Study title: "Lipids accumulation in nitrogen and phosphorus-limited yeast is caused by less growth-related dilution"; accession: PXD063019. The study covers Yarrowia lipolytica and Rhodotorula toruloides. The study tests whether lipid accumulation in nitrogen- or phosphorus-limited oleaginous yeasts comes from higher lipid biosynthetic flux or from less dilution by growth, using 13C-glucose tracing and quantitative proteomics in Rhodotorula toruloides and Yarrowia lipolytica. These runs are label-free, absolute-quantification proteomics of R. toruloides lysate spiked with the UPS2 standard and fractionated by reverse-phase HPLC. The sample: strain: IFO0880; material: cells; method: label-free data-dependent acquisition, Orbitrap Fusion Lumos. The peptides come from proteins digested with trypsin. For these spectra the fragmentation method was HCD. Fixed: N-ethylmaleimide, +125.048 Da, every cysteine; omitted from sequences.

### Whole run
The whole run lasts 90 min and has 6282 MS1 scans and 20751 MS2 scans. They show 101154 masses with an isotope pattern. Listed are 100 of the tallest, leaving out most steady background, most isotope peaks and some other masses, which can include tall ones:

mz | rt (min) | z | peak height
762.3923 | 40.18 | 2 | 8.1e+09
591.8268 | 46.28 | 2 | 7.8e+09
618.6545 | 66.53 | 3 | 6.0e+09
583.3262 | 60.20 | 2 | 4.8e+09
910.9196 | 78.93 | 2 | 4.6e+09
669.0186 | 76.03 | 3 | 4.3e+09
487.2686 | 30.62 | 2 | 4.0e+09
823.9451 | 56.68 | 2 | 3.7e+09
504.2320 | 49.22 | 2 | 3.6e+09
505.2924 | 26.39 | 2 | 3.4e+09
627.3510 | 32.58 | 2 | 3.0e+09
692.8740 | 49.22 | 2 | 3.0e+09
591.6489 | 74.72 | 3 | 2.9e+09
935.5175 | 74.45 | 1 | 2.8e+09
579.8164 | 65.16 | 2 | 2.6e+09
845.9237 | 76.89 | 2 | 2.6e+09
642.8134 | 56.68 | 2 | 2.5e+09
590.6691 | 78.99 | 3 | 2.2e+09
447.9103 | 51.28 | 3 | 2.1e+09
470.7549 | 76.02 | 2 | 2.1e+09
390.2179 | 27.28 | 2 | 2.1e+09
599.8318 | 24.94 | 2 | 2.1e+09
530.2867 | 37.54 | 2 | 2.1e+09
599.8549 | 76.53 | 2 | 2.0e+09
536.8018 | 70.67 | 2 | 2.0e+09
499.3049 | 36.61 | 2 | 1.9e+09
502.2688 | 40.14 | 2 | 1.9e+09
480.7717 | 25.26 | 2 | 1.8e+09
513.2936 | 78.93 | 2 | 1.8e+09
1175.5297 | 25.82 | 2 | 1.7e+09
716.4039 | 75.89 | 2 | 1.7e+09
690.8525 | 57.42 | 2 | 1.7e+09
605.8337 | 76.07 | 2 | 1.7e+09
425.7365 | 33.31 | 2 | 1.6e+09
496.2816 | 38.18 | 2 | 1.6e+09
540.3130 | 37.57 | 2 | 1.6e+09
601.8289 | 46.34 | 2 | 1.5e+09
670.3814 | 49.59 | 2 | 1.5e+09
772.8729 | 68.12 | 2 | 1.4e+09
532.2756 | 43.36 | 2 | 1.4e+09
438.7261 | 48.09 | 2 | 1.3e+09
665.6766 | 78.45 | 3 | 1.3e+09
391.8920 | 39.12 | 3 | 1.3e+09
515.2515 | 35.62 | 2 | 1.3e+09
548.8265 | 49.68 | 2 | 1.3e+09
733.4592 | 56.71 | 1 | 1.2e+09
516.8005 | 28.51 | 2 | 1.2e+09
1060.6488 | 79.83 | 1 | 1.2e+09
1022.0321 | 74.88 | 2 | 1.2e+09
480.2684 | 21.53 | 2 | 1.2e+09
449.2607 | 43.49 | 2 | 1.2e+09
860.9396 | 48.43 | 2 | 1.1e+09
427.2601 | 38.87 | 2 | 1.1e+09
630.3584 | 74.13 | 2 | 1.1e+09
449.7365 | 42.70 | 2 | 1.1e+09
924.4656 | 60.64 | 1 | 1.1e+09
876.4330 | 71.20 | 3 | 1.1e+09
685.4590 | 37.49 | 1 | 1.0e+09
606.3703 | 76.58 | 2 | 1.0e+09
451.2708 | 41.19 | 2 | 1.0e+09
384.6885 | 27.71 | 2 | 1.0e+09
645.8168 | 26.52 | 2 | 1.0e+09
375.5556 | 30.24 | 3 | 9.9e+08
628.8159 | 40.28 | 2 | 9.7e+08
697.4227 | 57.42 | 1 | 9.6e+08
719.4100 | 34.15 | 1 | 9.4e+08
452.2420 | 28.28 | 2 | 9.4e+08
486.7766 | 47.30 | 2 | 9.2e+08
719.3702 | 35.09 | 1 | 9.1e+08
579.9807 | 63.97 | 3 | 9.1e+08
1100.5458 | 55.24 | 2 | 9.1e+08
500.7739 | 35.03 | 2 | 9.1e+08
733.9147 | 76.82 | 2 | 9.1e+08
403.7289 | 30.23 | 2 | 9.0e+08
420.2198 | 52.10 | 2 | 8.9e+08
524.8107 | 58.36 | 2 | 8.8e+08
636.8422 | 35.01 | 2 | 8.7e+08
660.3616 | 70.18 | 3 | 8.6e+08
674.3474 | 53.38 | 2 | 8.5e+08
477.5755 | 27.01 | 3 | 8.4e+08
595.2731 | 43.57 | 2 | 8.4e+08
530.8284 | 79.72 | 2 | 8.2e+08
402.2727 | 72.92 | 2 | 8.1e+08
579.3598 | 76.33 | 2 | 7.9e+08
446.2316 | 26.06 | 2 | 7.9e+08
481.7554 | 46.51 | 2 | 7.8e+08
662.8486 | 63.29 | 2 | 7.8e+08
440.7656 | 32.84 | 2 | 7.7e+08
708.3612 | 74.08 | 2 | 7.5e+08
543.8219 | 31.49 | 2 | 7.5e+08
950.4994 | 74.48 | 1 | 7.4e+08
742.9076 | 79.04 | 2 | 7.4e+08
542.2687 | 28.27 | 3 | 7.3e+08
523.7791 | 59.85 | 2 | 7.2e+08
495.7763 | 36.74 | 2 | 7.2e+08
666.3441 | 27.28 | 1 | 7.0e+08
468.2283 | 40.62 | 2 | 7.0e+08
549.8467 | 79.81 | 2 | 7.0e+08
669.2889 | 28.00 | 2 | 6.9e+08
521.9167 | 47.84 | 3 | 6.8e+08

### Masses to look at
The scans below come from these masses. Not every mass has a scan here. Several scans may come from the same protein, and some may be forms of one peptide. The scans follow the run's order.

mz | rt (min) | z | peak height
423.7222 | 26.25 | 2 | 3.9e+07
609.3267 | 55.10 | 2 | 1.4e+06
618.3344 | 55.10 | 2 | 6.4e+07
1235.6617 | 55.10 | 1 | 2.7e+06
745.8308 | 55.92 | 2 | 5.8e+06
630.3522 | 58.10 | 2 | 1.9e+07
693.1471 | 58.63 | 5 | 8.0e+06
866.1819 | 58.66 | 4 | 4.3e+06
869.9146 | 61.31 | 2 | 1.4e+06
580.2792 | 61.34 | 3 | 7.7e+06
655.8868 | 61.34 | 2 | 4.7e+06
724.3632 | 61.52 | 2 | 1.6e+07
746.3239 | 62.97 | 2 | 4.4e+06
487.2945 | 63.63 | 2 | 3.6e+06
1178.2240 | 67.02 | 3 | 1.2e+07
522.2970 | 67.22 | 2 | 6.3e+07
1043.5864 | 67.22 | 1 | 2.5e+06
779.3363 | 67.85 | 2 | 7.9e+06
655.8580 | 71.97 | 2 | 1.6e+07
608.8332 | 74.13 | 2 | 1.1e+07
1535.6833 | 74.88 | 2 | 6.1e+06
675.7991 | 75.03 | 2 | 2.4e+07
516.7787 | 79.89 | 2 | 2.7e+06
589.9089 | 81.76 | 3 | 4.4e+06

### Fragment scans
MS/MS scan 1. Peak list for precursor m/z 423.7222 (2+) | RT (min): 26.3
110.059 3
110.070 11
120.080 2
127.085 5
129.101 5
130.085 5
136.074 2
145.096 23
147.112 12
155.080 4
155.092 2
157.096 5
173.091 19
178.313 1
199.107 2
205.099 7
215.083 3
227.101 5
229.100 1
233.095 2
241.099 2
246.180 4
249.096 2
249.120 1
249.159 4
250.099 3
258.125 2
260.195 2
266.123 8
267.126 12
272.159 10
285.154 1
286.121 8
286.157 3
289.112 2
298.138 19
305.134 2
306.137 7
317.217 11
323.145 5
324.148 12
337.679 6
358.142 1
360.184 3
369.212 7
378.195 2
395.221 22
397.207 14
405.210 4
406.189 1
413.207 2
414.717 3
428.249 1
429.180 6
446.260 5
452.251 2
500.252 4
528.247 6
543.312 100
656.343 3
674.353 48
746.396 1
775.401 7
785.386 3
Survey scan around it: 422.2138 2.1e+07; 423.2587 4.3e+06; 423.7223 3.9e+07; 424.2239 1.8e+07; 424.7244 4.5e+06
Suggested sequence: ATMPEAVK
Confidence: 99%
Lower-ranked matches: none found
From: Large ribosomal subunit protein mL45 (FGENESH: predicted gene_3.263, A0A0K3CFH2)
Peak assignments: y1-H2O (129.101), y1-NH3 (130.085), a2 (145.096), y1 (147.112), b2-H2O (155.080), b2 (173.091), internal PE-CO (199.107), internal TM-CO (205.099), internal TM-H2O (215.083), internal PE (227.101), internal MP (229.100), internal TM (233.095), y2 (246.180), y5^2 (272.159), b3-H2O (286.121), internal PEA (298.138), y3 (317.217), y6^2 (337.679), internal MPE (358.142), internal PEAV (397.207), precursor-H2O^2 (414.717), y4-H2O (428.249), internal MPEA (429.180), y4 (446.260), y5 (543.312), y6-H2O (656.343), y6 (674.353), y7 (775.401)

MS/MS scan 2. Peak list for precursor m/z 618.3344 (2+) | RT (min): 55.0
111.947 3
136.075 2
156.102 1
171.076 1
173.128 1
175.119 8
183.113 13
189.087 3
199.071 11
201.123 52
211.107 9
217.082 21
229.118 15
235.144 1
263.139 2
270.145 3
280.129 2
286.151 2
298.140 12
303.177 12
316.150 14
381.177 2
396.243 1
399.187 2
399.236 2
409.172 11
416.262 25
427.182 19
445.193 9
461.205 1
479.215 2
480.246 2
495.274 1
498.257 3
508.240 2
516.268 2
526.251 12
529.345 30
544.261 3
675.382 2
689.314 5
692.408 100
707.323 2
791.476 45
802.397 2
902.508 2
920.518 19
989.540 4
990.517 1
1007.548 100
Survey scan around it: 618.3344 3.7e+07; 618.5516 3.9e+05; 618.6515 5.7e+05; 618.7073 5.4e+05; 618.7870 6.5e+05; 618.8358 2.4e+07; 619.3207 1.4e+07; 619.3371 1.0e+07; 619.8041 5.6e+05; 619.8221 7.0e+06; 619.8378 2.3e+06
Suggested sequence: EVSEVYILQR
Confidence: 99%
Lower-ranked matches: none found
From: Large ribosomal subunit protein mL45 (FGENESH: predicted gene_3.263, A0A0K3CFH2)
Peak assignments: imm(Y) (136.075), y1 (175.119), internal SE-CO (189.087), internal SE-H2O (199.071), a2 (201.123), b2-H2O (211.107), internal SE (217.082), b2 (229.118), internal VY-CO (235.144), internal VY (263.139), y2-NH3 (286.151), b3-H2O (298.140), y2 (303.177), b3 (316.150), y6^2 (396.243), y3-NH3 (399.236), y3 (416.262), b4-H2O (427.182), b4 (445.193), internal SEVY (479.215), y8-H2O^2 (495.274), a5 (516.268), b5-H2O (526.251), y4 (529.345), b5 (544.261), y5-NH3 (675.382), b6-H2O (689.314), y5 (692.408), b6 (707.323), y6 (791.476), b7-H2O (802.397), y7-H2O (902.508), y7 (920.518), y8-H2O (989.540), y8-NH3 (990.517), y8 (1007.548)

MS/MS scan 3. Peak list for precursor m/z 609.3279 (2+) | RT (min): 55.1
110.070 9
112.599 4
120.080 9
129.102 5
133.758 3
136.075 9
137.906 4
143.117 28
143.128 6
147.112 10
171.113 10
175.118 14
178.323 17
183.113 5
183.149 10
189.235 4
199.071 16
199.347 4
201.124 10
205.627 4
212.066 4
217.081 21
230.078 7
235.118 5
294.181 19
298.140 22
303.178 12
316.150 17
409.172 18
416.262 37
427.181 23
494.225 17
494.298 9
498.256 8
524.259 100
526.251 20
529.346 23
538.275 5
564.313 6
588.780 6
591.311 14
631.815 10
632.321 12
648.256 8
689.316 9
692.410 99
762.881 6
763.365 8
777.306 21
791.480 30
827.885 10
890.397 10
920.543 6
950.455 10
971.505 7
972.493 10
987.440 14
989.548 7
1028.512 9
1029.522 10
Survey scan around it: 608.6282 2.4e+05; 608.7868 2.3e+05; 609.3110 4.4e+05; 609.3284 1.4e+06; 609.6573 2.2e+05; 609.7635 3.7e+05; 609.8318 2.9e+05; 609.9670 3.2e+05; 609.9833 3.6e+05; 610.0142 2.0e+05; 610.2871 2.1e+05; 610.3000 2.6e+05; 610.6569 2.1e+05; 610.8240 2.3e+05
Relative to scan 2, the neutral mass is about 18.01 Da lighter. Shared peaks include scan 2's b3, y1, y2, y3, y4, y5 and y6. Shifted by that mass: scan 2's b4 to 427.181, b5 to 526.251, b6 to 689.316, y8 to 989.548.
Suggested sequence: EVSE(-18.01)VYILQR
Confidence: 75%
Lower-ranked matches: EVS(-18.01)EVYILQR, 10%; anything else, 15%
From: Large ribosomal subunit protein mL45 (FGENESH: predicted gene_3.263, A0A0K3CFH2)
Peak assignments (top candidate): imm(Y) (136.075), y1 (175.118), internal SE(-18.01) (199.071), a2 (201.124), b3-H2O (298.140), y2 (303.178), b3 (316.150), b4-H2O (409.172), y3 (416.262), b4 (427.181), a5 (498.256), b5 (526.251), y4 (529.346), b6 (689.316), y5 (692.410), y6 (791.480), y8 (989.548)

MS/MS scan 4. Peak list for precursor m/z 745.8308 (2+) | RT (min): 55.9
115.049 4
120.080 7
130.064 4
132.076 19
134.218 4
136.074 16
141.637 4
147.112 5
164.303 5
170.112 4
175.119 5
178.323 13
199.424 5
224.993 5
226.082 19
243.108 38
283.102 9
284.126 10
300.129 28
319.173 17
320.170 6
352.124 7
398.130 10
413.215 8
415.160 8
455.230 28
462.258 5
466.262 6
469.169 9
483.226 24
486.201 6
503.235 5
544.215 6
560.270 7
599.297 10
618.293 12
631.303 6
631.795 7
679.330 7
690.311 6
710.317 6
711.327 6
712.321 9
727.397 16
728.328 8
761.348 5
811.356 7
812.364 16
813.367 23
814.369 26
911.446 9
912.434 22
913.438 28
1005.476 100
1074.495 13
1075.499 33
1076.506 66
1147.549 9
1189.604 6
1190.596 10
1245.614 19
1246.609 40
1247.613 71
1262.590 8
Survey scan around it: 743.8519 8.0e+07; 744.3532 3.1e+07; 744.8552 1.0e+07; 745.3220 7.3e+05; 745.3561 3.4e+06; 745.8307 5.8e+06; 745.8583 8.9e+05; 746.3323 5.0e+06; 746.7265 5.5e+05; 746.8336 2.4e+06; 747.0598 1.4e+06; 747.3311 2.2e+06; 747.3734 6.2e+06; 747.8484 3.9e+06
Suggested sequence: NGGDAAPFACDVTK
Confidence: 99%
Lower-ranked matches: none found
From: Short-chain dehydrogenase/reductase SDR family protein (FGENESH: predicted gene_7.225, A0A0K3CE12)
Peak assignments: imm(F) (120.080), y1 (147.112), b5-NH3 (398.130), b5 (415.160), y4 (462.258), b6-NH3 (469.169), b6 (486.201), y8^2 (503.235), y11^2 (631.795), y5 (690.311), y6 (761.348), y8 (1005.476), y9 (1076.506), y10 (1147.549), y11 (1262.590)

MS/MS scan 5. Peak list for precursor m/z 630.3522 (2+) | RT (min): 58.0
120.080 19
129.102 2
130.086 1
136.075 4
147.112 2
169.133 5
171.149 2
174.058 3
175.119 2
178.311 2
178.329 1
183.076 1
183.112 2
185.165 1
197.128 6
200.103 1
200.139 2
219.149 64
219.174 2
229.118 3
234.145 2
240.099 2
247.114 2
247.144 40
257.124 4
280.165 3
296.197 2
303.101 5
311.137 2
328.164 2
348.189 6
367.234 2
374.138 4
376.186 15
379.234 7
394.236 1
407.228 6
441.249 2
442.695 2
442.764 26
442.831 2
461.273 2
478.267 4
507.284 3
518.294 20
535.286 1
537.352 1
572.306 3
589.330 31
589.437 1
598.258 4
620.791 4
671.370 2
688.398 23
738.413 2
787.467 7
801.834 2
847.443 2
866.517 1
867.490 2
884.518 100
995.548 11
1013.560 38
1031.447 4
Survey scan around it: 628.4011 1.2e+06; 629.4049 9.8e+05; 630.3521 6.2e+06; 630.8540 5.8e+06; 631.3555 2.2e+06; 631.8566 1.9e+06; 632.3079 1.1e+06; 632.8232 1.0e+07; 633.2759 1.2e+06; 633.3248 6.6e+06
Suggested sequence: FVEPVVAGLNSK
Confidence: 99%
Lower-ranked matches: none found
From: Proteasome subunit beta (AAT19DRAFT_13129, A0A061AVP2)
Peak assignments: imm(F) (120.080), y1-H2O (129.102), y1-NH3 (130.086), y1 (147.112), internal PV-CO (169.133), internal PV (197.128), a2 (219.149), internal VE (229.118), y2 (234.145), b2 (247.144), internal PVV (296.197), y3 (348.189), internal PVVA (367.234), b3 (376.186), y8^2 (394.236), y9^2 (442.764), y4 (461.273), y10^2 (507.284), y5 (518.294), b5 (572.306), y6 (589.330), b6 (671.370), y7 (688.398), y8 (787.467), y9-H2O (866.517), y9-NH3 (867.490), y9 (884.518), y10-H2O (995.548), y10 (1013.560)

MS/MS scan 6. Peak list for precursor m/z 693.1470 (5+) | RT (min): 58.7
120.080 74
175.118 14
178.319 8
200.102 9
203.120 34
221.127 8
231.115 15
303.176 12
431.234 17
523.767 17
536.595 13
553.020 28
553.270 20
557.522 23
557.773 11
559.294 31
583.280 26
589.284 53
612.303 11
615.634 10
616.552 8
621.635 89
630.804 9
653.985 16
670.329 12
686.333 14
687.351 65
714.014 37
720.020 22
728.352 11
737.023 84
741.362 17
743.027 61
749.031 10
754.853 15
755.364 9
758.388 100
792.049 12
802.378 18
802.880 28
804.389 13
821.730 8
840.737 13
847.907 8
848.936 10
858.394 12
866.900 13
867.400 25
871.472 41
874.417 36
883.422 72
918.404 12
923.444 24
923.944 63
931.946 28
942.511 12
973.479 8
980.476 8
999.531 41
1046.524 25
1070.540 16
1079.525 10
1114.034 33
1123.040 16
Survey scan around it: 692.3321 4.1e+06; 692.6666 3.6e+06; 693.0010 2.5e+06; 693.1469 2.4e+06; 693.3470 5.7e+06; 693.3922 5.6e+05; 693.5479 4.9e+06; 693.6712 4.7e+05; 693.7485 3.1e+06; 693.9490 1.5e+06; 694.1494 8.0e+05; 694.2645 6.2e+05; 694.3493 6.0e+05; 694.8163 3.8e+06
Suggested sequence: TFDFHREPAAAQHVSAPPPTSFAGALAQQQQR
Confidence: 98%
Lower-ranked matches: none found
From: Uncharacterized protein (AAT19DRAFT_9811, A0A2T0A109)
Peak assignments: imm(F) (120.080), y1 (175.118), internal AQ (200.102), a2 (221.127), b2-H2O (231.115), y2 (303.176), y3 (431.234), b14^3 (536.595), y4 (559.294), b16^3 (589.284), b17^3 (621.635), b18^3 (653.985), y5-NH3 (670.329), y5 (687.351), b20^3 (720.020), y6-NH3 (741.362), b21^3 (749.031), b13^2 (754.853), y6 (758.388), b23^3 (821.730), b24^3 (840.737), b15^2 (847.907), y16^2 (848.936), y7 (871.472), b16-H2O^2 (874.417), b16^2 (883.422), b17-NH3^2 (923.444), b17^2 (931.946), y8 (942.511), b18^2 (980.476), y9 (999.531), b20^2 (1079.525), b21-H2O^2 (1114.034), b21^2 (1123.040)

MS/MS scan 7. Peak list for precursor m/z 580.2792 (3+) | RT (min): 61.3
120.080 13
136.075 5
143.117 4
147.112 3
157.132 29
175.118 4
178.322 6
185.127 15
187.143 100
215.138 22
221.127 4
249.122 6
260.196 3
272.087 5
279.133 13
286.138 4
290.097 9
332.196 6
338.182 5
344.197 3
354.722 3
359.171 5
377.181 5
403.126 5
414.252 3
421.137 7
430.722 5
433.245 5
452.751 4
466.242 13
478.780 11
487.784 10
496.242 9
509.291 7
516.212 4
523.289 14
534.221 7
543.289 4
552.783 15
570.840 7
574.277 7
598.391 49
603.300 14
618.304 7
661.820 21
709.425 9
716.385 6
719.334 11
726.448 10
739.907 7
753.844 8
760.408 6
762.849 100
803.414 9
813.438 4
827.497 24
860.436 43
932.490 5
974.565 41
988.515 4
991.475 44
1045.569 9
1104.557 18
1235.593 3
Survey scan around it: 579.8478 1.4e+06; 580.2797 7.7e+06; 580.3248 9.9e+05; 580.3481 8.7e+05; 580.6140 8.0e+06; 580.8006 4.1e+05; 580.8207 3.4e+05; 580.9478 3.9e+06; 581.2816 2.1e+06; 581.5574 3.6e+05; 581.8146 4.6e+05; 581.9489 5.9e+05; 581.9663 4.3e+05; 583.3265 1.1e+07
Suggested sequence: TLSDSMLMGSLHQYR
Confidence: 99%
Lower-ranked matches: none found
From: RHTO0S16e04258g1_1 (RHTO0S_16e04258g, A0A061BE28)
Peak assignments: imm(Y) (136.075), y1 (175.118), a2 (187.143), b2 (215.138), internal SDS-H2O (272.087), internal SDS (290.097), y2 (338.182), internal SDSM (421.137), y7^2 (430.722), y3 (466.242), y8^2 (496.242), y9^2 (552.783), precursor-H2O^3 (574.277), y4 (603.300), y10^2 (618.304), y11^2 (661.820), y5 (716.385), y12^2 (719.334), y13-H2O^2 (753.844), y13^2 (762.849), y6 (803.414), y7 (860.436), y8 (991.475), y9 (1104.557), y10 (1235.593)

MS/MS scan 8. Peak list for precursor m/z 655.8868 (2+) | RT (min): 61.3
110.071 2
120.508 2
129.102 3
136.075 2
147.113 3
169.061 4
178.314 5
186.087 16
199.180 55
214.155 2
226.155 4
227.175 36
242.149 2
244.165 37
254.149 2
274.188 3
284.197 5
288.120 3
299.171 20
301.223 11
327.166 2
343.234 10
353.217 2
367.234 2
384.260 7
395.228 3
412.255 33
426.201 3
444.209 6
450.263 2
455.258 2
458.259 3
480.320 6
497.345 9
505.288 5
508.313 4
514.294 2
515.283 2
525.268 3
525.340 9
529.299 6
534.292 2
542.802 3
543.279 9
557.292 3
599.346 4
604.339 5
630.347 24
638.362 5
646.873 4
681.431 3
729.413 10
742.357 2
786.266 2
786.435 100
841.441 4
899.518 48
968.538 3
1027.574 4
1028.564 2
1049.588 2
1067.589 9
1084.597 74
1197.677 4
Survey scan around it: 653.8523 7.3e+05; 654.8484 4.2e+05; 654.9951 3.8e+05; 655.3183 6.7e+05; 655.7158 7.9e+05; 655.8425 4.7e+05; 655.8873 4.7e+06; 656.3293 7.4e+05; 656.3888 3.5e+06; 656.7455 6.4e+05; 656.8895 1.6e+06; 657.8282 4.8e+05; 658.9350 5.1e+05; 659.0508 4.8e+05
Suggested sequence: LLGQIGVTADVPK
Confidence: 99%
Lower-ranked matches: none found
From: BY PROTMAP: gi|472580781|gb|EMS18554.1| chitin synthase activator [Rhodosporidium toruloides NP11] gi|647399817|emb|CDR44785.1| RHTO0S10e00474g1_1 [Rhodosporidium toruloides] (FGENESH: predicted gene_2.152, A0A0K3C8Z2)
Peak assignments: y1-H2O (129.102), y1 (147.113), internal GQ (186.087), a2 (199.180), internal QI-CO (214.155), y2-H2O (226.155), b2 (227.175), internal QI (242.149), y2 (244.165), b3 (284.197), internal TAD (288.120), internal LGQ (299.171), y3 (343.234), a4 (384.260), b4-NH3 (395.228), b4 (412.255), y9^2 (450.263), y4 (458.259), a5 (497.345), y10-H2O^2 (505.288), b5-NH3 (508.313), y10^2 (514.294), b5 (525.340), y5 (529.299), y11-NH3^2 (534.292), y11^2 (542.802), y12^2 (599.346), y6 (630.347), b7 (681.431), y7 (729.413), y8 (786.435), y9 (899.518), b10 (968.538), y10 (1027.574), b11-H2O (1049.588), y11 (1084.597), y12 (1197.677)

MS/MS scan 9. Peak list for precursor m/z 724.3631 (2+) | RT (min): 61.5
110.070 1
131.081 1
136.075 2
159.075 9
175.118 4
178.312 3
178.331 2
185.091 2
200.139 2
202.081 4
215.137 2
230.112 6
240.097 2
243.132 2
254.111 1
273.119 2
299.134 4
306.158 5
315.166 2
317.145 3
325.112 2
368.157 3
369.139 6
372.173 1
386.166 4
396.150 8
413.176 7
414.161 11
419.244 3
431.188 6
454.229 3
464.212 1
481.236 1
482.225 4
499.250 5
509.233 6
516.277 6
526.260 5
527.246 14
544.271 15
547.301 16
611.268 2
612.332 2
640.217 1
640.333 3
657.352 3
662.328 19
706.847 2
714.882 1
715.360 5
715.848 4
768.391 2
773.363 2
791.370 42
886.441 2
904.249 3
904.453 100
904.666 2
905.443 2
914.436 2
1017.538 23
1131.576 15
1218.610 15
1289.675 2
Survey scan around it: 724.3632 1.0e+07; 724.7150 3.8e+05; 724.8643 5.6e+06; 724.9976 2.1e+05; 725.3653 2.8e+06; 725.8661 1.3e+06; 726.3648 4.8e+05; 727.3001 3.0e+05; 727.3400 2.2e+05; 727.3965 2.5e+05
Suggested sequence: TGASNILEDGAIMR
Confidence: 99%
Lower-ranked matches: none found
From: BY PROTMAP: gi|472584499|gb|EMS22093.1| carbohydrate esterase family 9 protein [Rhodosporidium toruloides NP11] gi|647395160|emb|CDR36380.1| RHTO0S02e01354g1_1 [Rhodosporidium toruloides] (FGENESH: predicted gene_17.117, A0A0K3CQY1)
Peak assignments: a2 (131.081), b2 (159.075), y1 (175.118), internal SN (202.081), internal LE-CO (215.137), b3 (230.112), internal LE (243.132), internal ASN (273.119), b4-H2O (299.134), y2 (306.158), internal SNI (315.166), b4 (317.145), b5-H2O (413.176), b5-NH3 (414.161), y3 (419.244), b5 (431.188), a6 (516.277), b6-H2O (526.260), b6-NH3 (527.246), b6 (544.271), y5 (547.301), b7-NH3 (640.333), b7 (657.352), y6 (662.328), precursor-H2O^2 (715.360), precursor-NH3^2 (715.848), b8-H2O (768.391), y7-H2O (773.363), y7 (791.370), y8-H2O (886.441), y8 (904.453), y9 (1017.538), y10 (1131.576), y11 (1218.610)

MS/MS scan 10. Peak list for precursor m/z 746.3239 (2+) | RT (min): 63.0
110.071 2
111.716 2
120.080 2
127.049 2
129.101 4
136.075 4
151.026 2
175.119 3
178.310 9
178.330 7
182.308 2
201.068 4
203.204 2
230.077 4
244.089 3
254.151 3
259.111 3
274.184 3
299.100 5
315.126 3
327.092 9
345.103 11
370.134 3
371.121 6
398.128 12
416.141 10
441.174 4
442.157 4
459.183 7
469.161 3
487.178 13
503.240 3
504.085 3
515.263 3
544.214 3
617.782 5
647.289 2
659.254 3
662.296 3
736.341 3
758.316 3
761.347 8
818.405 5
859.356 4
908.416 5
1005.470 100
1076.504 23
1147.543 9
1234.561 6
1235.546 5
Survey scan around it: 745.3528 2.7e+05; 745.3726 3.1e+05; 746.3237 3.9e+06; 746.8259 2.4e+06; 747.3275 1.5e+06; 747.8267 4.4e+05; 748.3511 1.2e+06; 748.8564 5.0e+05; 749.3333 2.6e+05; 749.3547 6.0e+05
Relative to scan 4, this peptide measures about 0.99 Da heavier. Recurring here: that scan's y6, y8, y8^2, y9 and y10. Moved by the same mass: that scan's b5 to 416.141, b6 to 487.178.
Suggested sequence: N(+0.98)GGDAAPFACDVTK
Confidence: 90%
Lower-ranked matches: none found
From: Short-chain dehydrogenase/reductase SDR family protein (FGENESH: predicted gene_7.225, A0A0K3CE12)
Peak assignments: imm(F) (120.080), y1-H2O (129.101), b3 (230.077), b4-H2O (327.092), b4 (345.103), b5-H2O (398.128), b5 (416.141), a6 (459.183), b6 (487.178), y8^2 (503.240), internal PFACDV (758.316), y6 (761.347), y7 (908.416), y8 (1005.470), y9 (1076.504), y10 (1147.543)

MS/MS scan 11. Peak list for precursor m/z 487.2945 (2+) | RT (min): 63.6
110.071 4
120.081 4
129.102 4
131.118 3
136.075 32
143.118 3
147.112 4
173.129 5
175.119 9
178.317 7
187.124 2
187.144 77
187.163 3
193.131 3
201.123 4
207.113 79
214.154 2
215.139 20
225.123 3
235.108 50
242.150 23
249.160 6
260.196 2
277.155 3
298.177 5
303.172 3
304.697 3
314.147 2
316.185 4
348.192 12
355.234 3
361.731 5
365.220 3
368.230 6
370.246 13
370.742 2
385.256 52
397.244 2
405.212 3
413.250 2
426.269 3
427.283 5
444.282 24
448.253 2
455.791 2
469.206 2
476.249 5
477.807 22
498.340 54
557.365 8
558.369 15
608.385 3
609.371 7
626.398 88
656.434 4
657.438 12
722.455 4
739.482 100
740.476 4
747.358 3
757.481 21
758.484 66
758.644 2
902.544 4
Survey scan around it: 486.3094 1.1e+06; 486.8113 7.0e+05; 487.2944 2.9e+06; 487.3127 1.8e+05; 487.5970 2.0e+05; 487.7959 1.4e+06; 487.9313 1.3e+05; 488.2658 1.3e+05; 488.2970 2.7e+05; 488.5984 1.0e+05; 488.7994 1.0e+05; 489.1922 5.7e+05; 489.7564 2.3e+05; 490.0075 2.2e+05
Suggested sequence: AYLQIPLR
Confidence: 99%
Lower-ranked matches: none found
From: BY PROTMAP: gi|472583513|gb|EMS21146.1| nuclear export factor [Rhodosporidium toruloides NP11] gi|647396875|emb|CDR39524.1| RHTO0S04e06040g1_1 [Rhodosporidium toruloides] (FGENESH: predicted gene_1.251, A0A0K3C7G2)
Peak assignments: imm(Y) (136.075), y1 (175.119), a2 (207.113), internal LQ-CO (214.154), b2 (235.108), internal LQ (242.150), internal YL-CO (249.160), internal YL (277.155), b3 (348.192), internal LQI (355.234), y6-NH3^2 (361.731), y3-NH3 (368.230), y6^2 (370.246), y3 (385.256), internal YLQ (405.212), a4 (448.253), b4 (476.249), y4 (498.340), y5-NH3 (609.371), y5 (626.398), y6-NH3 (722.455), y6 (739.482), y7 (902.544)
Probable co-eluting peptide: TLTVIPSLK, charge 2, m/z 486.31; its peaks: y1 (147.112), b2 (215.139), y2 (260.196), b3 (316.185), y4 (444.282), y5 (557.365), y6 (656.434), y7 (757.481)

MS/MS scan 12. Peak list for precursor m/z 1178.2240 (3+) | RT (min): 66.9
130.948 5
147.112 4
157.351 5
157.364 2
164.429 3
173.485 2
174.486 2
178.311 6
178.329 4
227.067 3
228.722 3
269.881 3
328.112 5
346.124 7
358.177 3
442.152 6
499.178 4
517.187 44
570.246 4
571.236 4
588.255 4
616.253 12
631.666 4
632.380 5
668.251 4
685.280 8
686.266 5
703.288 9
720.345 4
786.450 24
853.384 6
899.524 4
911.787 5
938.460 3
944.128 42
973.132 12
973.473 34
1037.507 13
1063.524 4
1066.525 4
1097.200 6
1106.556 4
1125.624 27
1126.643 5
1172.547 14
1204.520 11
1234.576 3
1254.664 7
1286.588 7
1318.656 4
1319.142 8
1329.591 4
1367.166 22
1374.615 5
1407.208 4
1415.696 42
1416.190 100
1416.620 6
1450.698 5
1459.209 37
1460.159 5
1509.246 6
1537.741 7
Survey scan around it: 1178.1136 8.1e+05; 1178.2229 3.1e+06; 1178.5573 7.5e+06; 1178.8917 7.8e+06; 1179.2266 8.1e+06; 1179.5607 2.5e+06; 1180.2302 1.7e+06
Suggested sequence: (+42.01)-SDTNGVSPPPAQEHPEQAEQHEPELPGPGAFLK
Confidence: 90%
Lower-ranked matches: none found
From: U6 snRNA-associated Sm-like protein LSm6 (FGENESH: predicted gene_10.234, A0A0K3CQQ2)
Peak assignments: y1 (147.112), b2-H2O (227.067), b3-H2O (328.112), b3 (346.124), b4-H2O (442.152), b5-H2O (499.178), b5 (517.187), b6 (616.253), y6 (632.380), b7-H2O (685.280), b7-NH3 (686.266), b7 (703.288), y8 (786.450), y9 (899.524), y19^2 (1037.507), y11 (1125.624), precursor-NH3^3 (1172.547), b22^2 (1204.520), y22^2 (1234.576), y12 (1254.664), y24^2 (1318.656), y25^2 (1367.166), y26-NH3^2 (1407.208), y26^2 (1415.696), y26^2 iso1 (1416.190), y27-NH3^2 (1450.698), y27^2 (1459.209)

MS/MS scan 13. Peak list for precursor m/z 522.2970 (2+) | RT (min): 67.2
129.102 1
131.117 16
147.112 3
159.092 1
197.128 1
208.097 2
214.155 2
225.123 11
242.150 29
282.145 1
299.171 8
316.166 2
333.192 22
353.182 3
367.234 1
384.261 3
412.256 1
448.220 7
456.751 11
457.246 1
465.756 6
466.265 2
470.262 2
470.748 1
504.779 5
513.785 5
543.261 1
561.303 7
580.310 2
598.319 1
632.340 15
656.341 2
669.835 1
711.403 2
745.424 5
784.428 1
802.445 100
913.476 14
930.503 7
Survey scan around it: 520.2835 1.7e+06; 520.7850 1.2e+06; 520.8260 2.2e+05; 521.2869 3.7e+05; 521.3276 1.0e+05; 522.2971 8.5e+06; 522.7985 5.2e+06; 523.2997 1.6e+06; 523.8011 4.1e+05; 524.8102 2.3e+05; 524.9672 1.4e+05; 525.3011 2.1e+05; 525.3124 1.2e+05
Suggested sequence: LQGLALDWK
Confidence: 99%
Lower-ranked matches: none found
From: Large ribosomal subunit protein mL45 (FGENESH: predicted gene_3.263, A0A0K3CFH2)
Peak assignments: y1-H2O (129.102), y1 (147.112), imm(W) (159.092), a2 (214.155), b2-NH3 (225.123), b2 (242.150), b3-NH3 (282.145), b3 (299.171), y2-NH3 (316.166), y2 (333.192), a4 (384.261), b4 (412.256), y3 (448.220), y8-H2O^2 (456.751), y8-NH3^2 (457.246), y8^2 (465.756), b5-NH3 (466.265), precursor-NH3^2 (513.785), y4 (561.303), y5 (632.340), b7 (711.403), y6 (745.424), y7-H2O (784.428), y7 (802.445), y8-NH3 (913.476), y8 (930.503)

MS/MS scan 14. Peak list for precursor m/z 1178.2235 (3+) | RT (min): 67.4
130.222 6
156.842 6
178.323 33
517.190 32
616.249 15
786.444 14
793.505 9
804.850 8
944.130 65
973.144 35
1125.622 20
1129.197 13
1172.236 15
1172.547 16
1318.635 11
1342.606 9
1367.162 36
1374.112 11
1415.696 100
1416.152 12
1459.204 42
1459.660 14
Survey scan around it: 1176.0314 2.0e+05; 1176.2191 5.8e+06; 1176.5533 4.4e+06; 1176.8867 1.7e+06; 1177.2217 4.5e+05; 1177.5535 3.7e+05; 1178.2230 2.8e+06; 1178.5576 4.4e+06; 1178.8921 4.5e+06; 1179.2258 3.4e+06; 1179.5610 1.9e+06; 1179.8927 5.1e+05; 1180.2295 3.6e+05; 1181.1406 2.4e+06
Same precursor as scan 12. The peaks in common include that scan's b5, b6, y8, y11, y24^2, y25^2, y26^2 and y27^2.
Suggested sequence: (+42.01)-SDTNGVSPPPAQEHPEQAEQHEPELPGPGAFLK
Confidence: 90%
Lower-ranked matches: none found
From: U6 snRNA-associated Sm-like protein LSm6 (FGENESH: predicted gene_10.234, A0A0K3CQQ2)
Peak assignments: b5 (517.190), b6 (616.249), y8 (786.444), y11 (1125.622), precursor-H2O^3 (1172.236), precursor-NH3^3 (1172.547), y24^2 (1318.635), y25^2 (1367.162), b25^2 (1374.112), y26^2 (1415.696), y27^2 (1459.204), b14 (1459.660)

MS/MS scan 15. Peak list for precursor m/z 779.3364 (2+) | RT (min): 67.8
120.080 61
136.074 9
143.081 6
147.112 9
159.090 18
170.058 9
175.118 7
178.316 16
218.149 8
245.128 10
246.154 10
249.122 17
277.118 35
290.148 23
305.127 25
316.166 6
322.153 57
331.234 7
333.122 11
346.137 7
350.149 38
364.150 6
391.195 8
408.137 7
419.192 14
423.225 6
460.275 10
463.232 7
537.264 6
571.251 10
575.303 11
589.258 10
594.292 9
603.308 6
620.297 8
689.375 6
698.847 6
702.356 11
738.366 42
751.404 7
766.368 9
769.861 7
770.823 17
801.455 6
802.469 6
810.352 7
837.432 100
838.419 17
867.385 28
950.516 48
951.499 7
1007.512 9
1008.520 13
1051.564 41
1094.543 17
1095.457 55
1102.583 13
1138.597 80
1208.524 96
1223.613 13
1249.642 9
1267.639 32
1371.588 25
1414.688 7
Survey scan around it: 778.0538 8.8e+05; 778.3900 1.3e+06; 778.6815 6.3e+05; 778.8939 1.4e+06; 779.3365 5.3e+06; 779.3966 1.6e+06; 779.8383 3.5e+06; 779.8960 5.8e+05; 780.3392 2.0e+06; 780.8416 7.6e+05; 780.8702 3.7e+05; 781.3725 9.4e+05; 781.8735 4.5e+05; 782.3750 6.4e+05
Suggested sequence: WYLCGSEGNFEK
Confidence: 99%
Lower-ranked matches: none found
From: BY PROTMAP: gi|472580781|gb|EMS18554.1| chitin synthase activator [Rhodosporidium toruloides NP11] gi|647399817|emb|CDR44785.1| RHTO0S10e00474g1_1 [Rhodosporidium toruloides] (FGENESH: predicted gene_2.152, A0A0K3C8Z2)
Peak assignments: imm(F) (120.080), imm(Y) (136.074), y1 (147.112), imm(W) (159.090), a2 (322.153), b2 (350.149), y3 (423.225), b3 (463.232), y4 (537.264), y5 (594.292), precursor-NH3^2 (770.823), y7 (810.352), y8 (867.385), y9 (1095.457), y10 (1208.524), y11 (1371.588)
Probable co-eluting peptide: AAFESTIVYDEIAK, charge 2, m/z 778.89; its peaks: b2 (143.081), y2 (218.149), b3 (290.148), y3 (331.234), b4 (419.192), y4 (460.275), y5 (575.303), y6 (738.366), y7 (837.432), y8 (950.516), y9 (1051.564), y10 (1138.597), y11 (1267.639)

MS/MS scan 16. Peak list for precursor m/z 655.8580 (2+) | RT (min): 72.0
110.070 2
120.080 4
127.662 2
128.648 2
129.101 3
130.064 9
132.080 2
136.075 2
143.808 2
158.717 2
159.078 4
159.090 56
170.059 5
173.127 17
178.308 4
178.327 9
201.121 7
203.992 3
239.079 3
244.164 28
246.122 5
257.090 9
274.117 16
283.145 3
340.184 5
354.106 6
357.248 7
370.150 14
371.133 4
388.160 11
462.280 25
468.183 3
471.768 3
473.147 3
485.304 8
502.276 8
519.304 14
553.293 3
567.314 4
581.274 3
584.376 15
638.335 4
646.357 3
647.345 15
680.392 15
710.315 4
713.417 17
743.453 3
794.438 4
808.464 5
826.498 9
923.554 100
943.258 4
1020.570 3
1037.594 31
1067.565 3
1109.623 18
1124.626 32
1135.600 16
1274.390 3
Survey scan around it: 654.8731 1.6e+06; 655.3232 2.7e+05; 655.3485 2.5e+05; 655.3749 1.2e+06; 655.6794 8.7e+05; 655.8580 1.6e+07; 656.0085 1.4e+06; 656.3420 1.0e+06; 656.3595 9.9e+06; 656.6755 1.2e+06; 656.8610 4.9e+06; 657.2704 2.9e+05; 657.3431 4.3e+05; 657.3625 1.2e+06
Suggested sequence: WSNPLEVQLPK
Confidence: 99%
Lower-ranked matches: none found
From: RHTO0S04e04346g1_1 (RHTO0S_04e04346g, A0A061AQD0)
Peak assignments: y1-H2O (129.101), imm(W) (159.090), y2 (244.164), a2 (246.122), b2 (274.117), internal PLE (340.184), y3 (357.248), b3-H2O (370.150), b3-NH3 (371.133), b3 (388.160), y8^2 (462.280), b4-NH3 (468.183), y4 (485.304), y9^2 (519.304), internal PLEVQ (567.314), b5-NH3 (581.274), y5 (584.376), precursor-NH3^2 (647.345), internal PLEVQL (680.392), b6-NH3 (710.315), y6 (713.417), y7 (826.498), y8 (923.554), y9-NH3 (1020.570), y9 (1037.594), y10 (1124.626)

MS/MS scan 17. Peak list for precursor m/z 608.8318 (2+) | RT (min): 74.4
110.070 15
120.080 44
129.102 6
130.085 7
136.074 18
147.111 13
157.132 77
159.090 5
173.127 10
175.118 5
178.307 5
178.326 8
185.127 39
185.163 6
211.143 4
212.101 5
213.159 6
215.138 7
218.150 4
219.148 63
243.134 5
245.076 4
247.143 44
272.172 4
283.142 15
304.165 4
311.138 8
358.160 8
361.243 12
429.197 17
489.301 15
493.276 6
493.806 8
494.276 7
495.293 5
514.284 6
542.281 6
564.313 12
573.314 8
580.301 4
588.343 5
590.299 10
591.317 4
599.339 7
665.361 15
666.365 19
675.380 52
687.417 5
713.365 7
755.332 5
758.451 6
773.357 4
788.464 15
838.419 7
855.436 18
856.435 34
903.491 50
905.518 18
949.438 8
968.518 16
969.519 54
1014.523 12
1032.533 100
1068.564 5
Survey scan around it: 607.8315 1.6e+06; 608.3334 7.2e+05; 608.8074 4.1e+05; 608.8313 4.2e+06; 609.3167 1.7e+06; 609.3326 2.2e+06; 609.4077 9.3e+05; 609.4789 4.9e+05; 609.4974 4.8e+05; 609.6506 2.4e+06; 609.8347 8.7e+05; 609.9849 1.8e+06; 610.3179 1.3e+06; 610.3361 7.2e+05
Suggested sequence: ALEDIWQTIK
Confidence: 99%
Lower-ranked matches: none found
From: Uncharacterized protein (FGENESH: predicted gene_5.415, A0A0K3CB81)
Peak assignments: y1-H2O (129.102), y1-NH3 (130.085), y1 (147.111), a2 (157.132), imm(W) (159.090), b2 (185.127), internal TI (215.138), internal LE (243.134), internal ED (245.076), internal LED (358.160), y3 (361.243), b4 (429.197), y4 (489.301), a5 (514.284), b5 (542.281), y9^2 (573.314), y5 (675.380), y6 (788.464), y7 (903.491), y8-H2O (1014.523), y8 (1032.533)

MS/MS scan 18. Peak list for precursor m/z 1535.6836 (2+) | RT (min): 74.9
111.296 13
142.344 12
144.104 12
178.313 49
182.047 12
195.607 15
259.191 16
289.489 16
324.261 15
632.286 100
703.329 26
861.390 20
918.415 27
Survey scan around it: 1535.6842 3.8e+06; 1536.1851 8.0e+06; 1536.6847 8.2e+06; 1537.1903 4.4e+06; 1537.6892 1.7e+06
Suggested sequence: NTGFAFGSNIGSGGSTGSTGFTFGSAAPASDDK
Confidence: 60%
Lower-ranked matches: anything else, 40%
From: BY PROTMAP: gi|472582241|gb|EMS19937.1| RanBP1 domain containing protein [Rhodosporidium toruloides NP11] gi|647399656|emb|CDR44554.1| RHTO0S09e06150g1_1 [Rhodosporidium toruloides] (FGENESH: predicted gene_11.90, A0A0K3CLA5), if the peptide is right
Peak assignments: y6 (632.286), y7 (703.329), y9 (861.390), y10 (918.415)

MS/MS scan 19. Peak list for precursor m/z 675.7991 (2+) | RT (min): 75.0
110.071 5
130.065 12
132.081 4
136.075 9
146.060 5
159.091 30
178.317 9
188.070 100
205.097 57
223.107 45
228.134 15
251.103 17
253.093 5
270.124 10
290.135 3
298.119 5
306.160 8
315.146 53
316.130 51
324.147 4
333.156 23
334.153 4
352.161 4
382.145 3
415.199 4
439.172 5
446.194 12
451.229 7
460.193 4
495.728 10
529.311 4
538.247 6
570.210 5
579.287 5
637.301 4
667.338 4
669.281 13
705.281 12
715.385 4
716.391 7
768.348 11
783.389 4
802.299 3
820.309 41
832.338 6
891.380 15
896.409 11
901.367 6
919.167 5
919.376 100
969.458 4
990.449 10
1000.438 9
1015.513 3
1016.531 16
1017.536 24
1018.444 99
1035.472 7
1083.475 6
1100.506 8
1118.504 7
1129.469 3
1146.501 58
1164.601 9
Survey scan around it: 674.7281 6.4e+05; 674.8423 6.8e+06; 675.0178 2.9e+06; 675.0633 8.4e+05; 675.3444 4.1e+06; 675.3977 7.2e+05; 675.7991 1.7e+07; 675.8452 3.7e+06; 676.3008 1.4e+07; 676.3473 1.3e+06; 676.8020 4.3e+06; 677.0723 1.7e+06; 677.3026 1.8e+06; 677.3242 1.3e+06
Suggested sequence: SYMWHDVVQW
Confidence: 99%
Lower-ranked matches: none found
From: Large ribosomal subunit protein mL45 (FGENESH: predicted gene_3.263, A0A0K3CFH2)
Peak assignments: imm(H) (110.071), imm(Y) (136.075), imm(W) (159.091), y1 (205.097), a2 (223.107), internal VQ (228.134), b2 (251.103), internal HD (253.093), y2-H2O (315.146), y2-NH3 (316.130), internal WH (324.147), y2 (333.156), internal HDV (352.161), b3 (382.145), y3-NH3 (415.199), internal WHD (439.172), internal HDVV (451.229), b7^2 (460.193), internal MWHD (570.210), b5 (705.281), b6-H2O (802.299), b6 (820.309), a7 (891.380), b7-H2O (901.367), b7 (919.376), y7 (969.458), a8 (990.449), b8-H2O (1000.438), b8 (1018.444), y8-NH3 (1083.475), y8 (1100.506), a9 (1118.504), b9-NH3 (1129.469), b9 (1146.501)

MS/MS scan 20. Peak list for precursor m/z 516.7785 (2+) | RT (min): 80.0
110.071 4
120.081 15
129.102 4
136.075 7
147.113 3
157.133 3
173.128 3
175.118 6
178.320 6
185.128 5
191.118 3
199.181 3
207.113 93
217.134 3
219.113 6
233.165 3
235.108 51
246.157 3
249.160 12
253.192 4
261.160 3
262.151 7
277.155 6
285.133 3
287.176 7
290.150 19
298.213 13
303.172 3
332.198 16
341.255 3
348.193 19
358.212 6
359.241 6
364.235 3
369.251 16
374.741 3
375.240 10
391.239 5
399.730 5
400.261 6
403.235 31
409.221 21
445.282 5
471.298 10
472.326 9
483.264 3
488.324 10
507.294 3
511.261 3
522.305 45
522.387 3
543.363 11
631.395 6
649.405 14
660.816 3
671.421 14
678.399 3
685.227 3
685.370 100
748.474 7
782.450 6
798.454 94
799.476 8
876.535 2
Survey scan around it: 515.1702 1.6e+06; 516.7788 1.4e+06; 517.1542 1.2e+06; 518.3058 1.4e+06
Suggested sequence: SFLYLFSR
Confidence: 99%
Lower-ranked matches: none found
From: Sulfhydryl oxidase (AAT19DRAFT_16502, A0A2T0A3J4)
Peak assignments: imm(F) (120.081), imm(Y) (136.075), y1 (175.118), a2 (207.113), internal FL-CO (233.165), b2 (235.108), internal LY-CO (249.160), internal FL (261.160), y2 (262.151), internal LY (277.155), b3 (348.193), y6^2 (399.730), y3 (409.221), a4 (483.264), b4 (511.261), y4 (522.305), y5 (685.370), y6 (798.454)
Probable co-eluting peptide: LHLLTAVQQALLAR, charge 3, m/z 516.32; its peaks: y2 (246.157), y3 (359.241), b3 (364.235), y4 (472.326), y5 (543.363), b6 (649.405), y6 (671.421), b7 (748.474), y7 (799.476), b8 (876.535)

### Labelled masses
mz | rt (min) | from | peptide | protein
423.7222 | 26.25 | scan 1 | ATMPEAVK | Large ribosomal subunit protein mL45 (A0A0K3CFH2)
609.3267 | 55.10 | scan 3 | EVSE(-18.01)VYILQR (site uncertain) | Large ribosomal subunit protein mL45 (A0A0K3CFH2)
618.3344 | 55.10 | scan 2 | EVSEVYILQR | Large ribosomal subunit protein mL45 (A0A0K3CFH2)
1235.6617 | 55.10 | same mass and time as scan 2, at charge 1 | EVSEVYILQR | Large ribosomal subunit protein mL45 (A0A0K3CFH2)
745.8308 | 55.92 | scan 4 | NGGDAAPFACDVTK | Short-chain dehydrogenase/reductase SDR family protein (A0A0K3CE12)
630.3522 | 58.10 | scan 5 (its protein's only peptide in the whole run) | FVEPVVAGLNSK | Proteasome subunit beta (A0A061AVP2) (rests on one peptide)
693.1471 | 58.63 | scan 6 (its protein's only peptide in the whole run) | TFDFHREPAAAQHVSAPPPTSFAGALAQQQQR | Uncharacterized protein (A0A2T0A109) (rests on one peptide)
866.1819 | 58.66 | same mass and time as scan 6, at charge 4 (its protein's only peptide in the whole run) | TFDFHREPAAAQHVSAPPPTSFAGALAQQQQR | Uncharacterized protein (A0A2T0A109) (rests on one peptide)
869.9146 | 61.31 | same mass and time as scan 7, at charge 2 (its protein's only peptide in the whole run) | TLSDSMLMGSLHQYR | RHTO0S16e04258g1_1 (A0A061BE28) (rests on one peptide)
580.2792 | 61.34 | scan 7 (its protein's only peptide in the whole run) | TLSDSMLMGSLHQYR | RHTO0S16e04258g1_1 (A0A061BE28) (rests on one peptide)
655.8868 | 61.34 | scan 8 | LLGQIGVTADVPK | BY PROTMAP: gi|472580781|gb|EMS18554.1| chitin synthase activator [Rhodosporidium toruloides NP11] gi|647399817|emb|CDR44785.1| RHTO0S10e00474g1_1 [Rhodosporidium toruloides] (A0A0K3C8Z2)
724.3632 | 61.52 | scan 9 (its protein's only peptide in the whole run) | TGASNILEDGAIMR | BY PROTMAP: gi|472584499|gb|EMS22093.1| carbohydrate esterase family 9 protein [Rhodosporidium toruloides NP11] gi|647395160|emb|CDR36380.1| RHTO0S02e01354g1_1 [Rhodosporidium toruloides] (A0A0K3CQY1) (rests on one peptide)
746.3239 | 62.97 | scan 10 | N(+0.98)GGDAAPFACDVTK | Short-chain dehydrogenase/reductase SDR family protein (A0A0K3CE12)
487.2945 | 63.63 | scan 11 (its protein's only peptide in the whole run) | AYLQIPLR | BY PROTMAP: gi|472583513|gb|EMS21146.1| nuclear export factor [Rhodosporidium toruloides NP11] gi|647396875|emb|CDR39524.1| RHTO0S04e06040g1_1 [Rhodosporidium toruloides] (A0A0K3C7G2) (rests on one peptide)
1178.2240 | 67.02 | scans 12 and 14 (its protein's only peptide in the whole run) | (+42.01)-SDTNGVSPPPAQEHPEQAEQHEPELPGPGAFLK | U6 snRNA-associated Sm-like protein LSm6 (A0A0K3CQQ2) (rests on one peptide)
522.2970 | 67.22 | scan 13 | LQGLALDWK | Large ribosomal subunit protein mL45 (A0A0K3CFH2)
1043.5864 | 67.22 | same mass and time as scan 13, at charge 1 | LQGLALDWK | Large ribosomal subunit protein mL45 (A0A0K3CFH2)
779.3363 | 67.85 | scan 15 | WYLCGSEGNFEK | BY PROTMAP: gi|472580781|gb|EMS18554.1| chitin synthase activator [Rhodosporidium toruloides NP11] gi|647399817|emb|CDR44785.1| RHTO0S10e00474g1_1 [Rhodosporidium toruloides] (A0A0K3C8Z2)
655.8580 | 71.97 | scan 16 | WSNPLEVQLPK | RHTO0S04e04346g1_1 (A0A061AQD0)
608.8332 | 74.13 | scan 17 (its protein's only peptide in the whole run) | ALEDIWQTIK | Uncharacterized protein (A0A0K3CB81) (rests on one peptide)
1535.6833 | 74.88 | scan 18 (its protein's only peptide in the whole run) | NTGFAFGSNIGSGGSTGSTGFTFGSAAPASDDK (uncertain) | BY PROTMAP: gi|472582241|gb|EMS19937.1| RanBP1 domain containing protein [Rhodosporidium toruloides NP11] gi|647399656|emb|CDR44554.1| RHTO0S09e06150g1_1 [Rhodosporidium toruloides] (A0A0K3CLA5), if the peptide is right (rests on one peptide)
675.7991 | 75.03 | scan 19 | SYMWHDVVQW | Large ribosomal subunit protein mL45 (A0A0K3CFH2)
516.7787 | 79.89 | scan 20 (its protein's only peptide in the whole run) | SFLYLFSR | Sulfhydryl oxidase (A0A2T0A3J4) (rests on one peptide)
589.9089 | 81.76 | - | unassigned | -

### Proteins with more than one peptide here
- Scans 1, 2, 3, 13 and 19: 4 peptides of Large ribosomal subunit protein mL45 (FGENESH: predicted gene_3.263, A0A0K3CFH2). These scans cover residues 39-46, 99-108, 173-181 and 238-247 of its 276 residues.
- Scans 8 and 15: 2 peptides of BY PROTMAP: gi|472580781|gb|EMS18554.1| chitin synthase activator [Rhodosporidium toruloides NP11] gi|647399817|emb|CDR44785.1| RHTO0S10e00474g1_1 [Rhodosporidium toruloides] (FGENESH: predicted gene_2.152, A0A0K3C8Z2). These scans cover residues 405-417 and 526-537 of its 814 residues.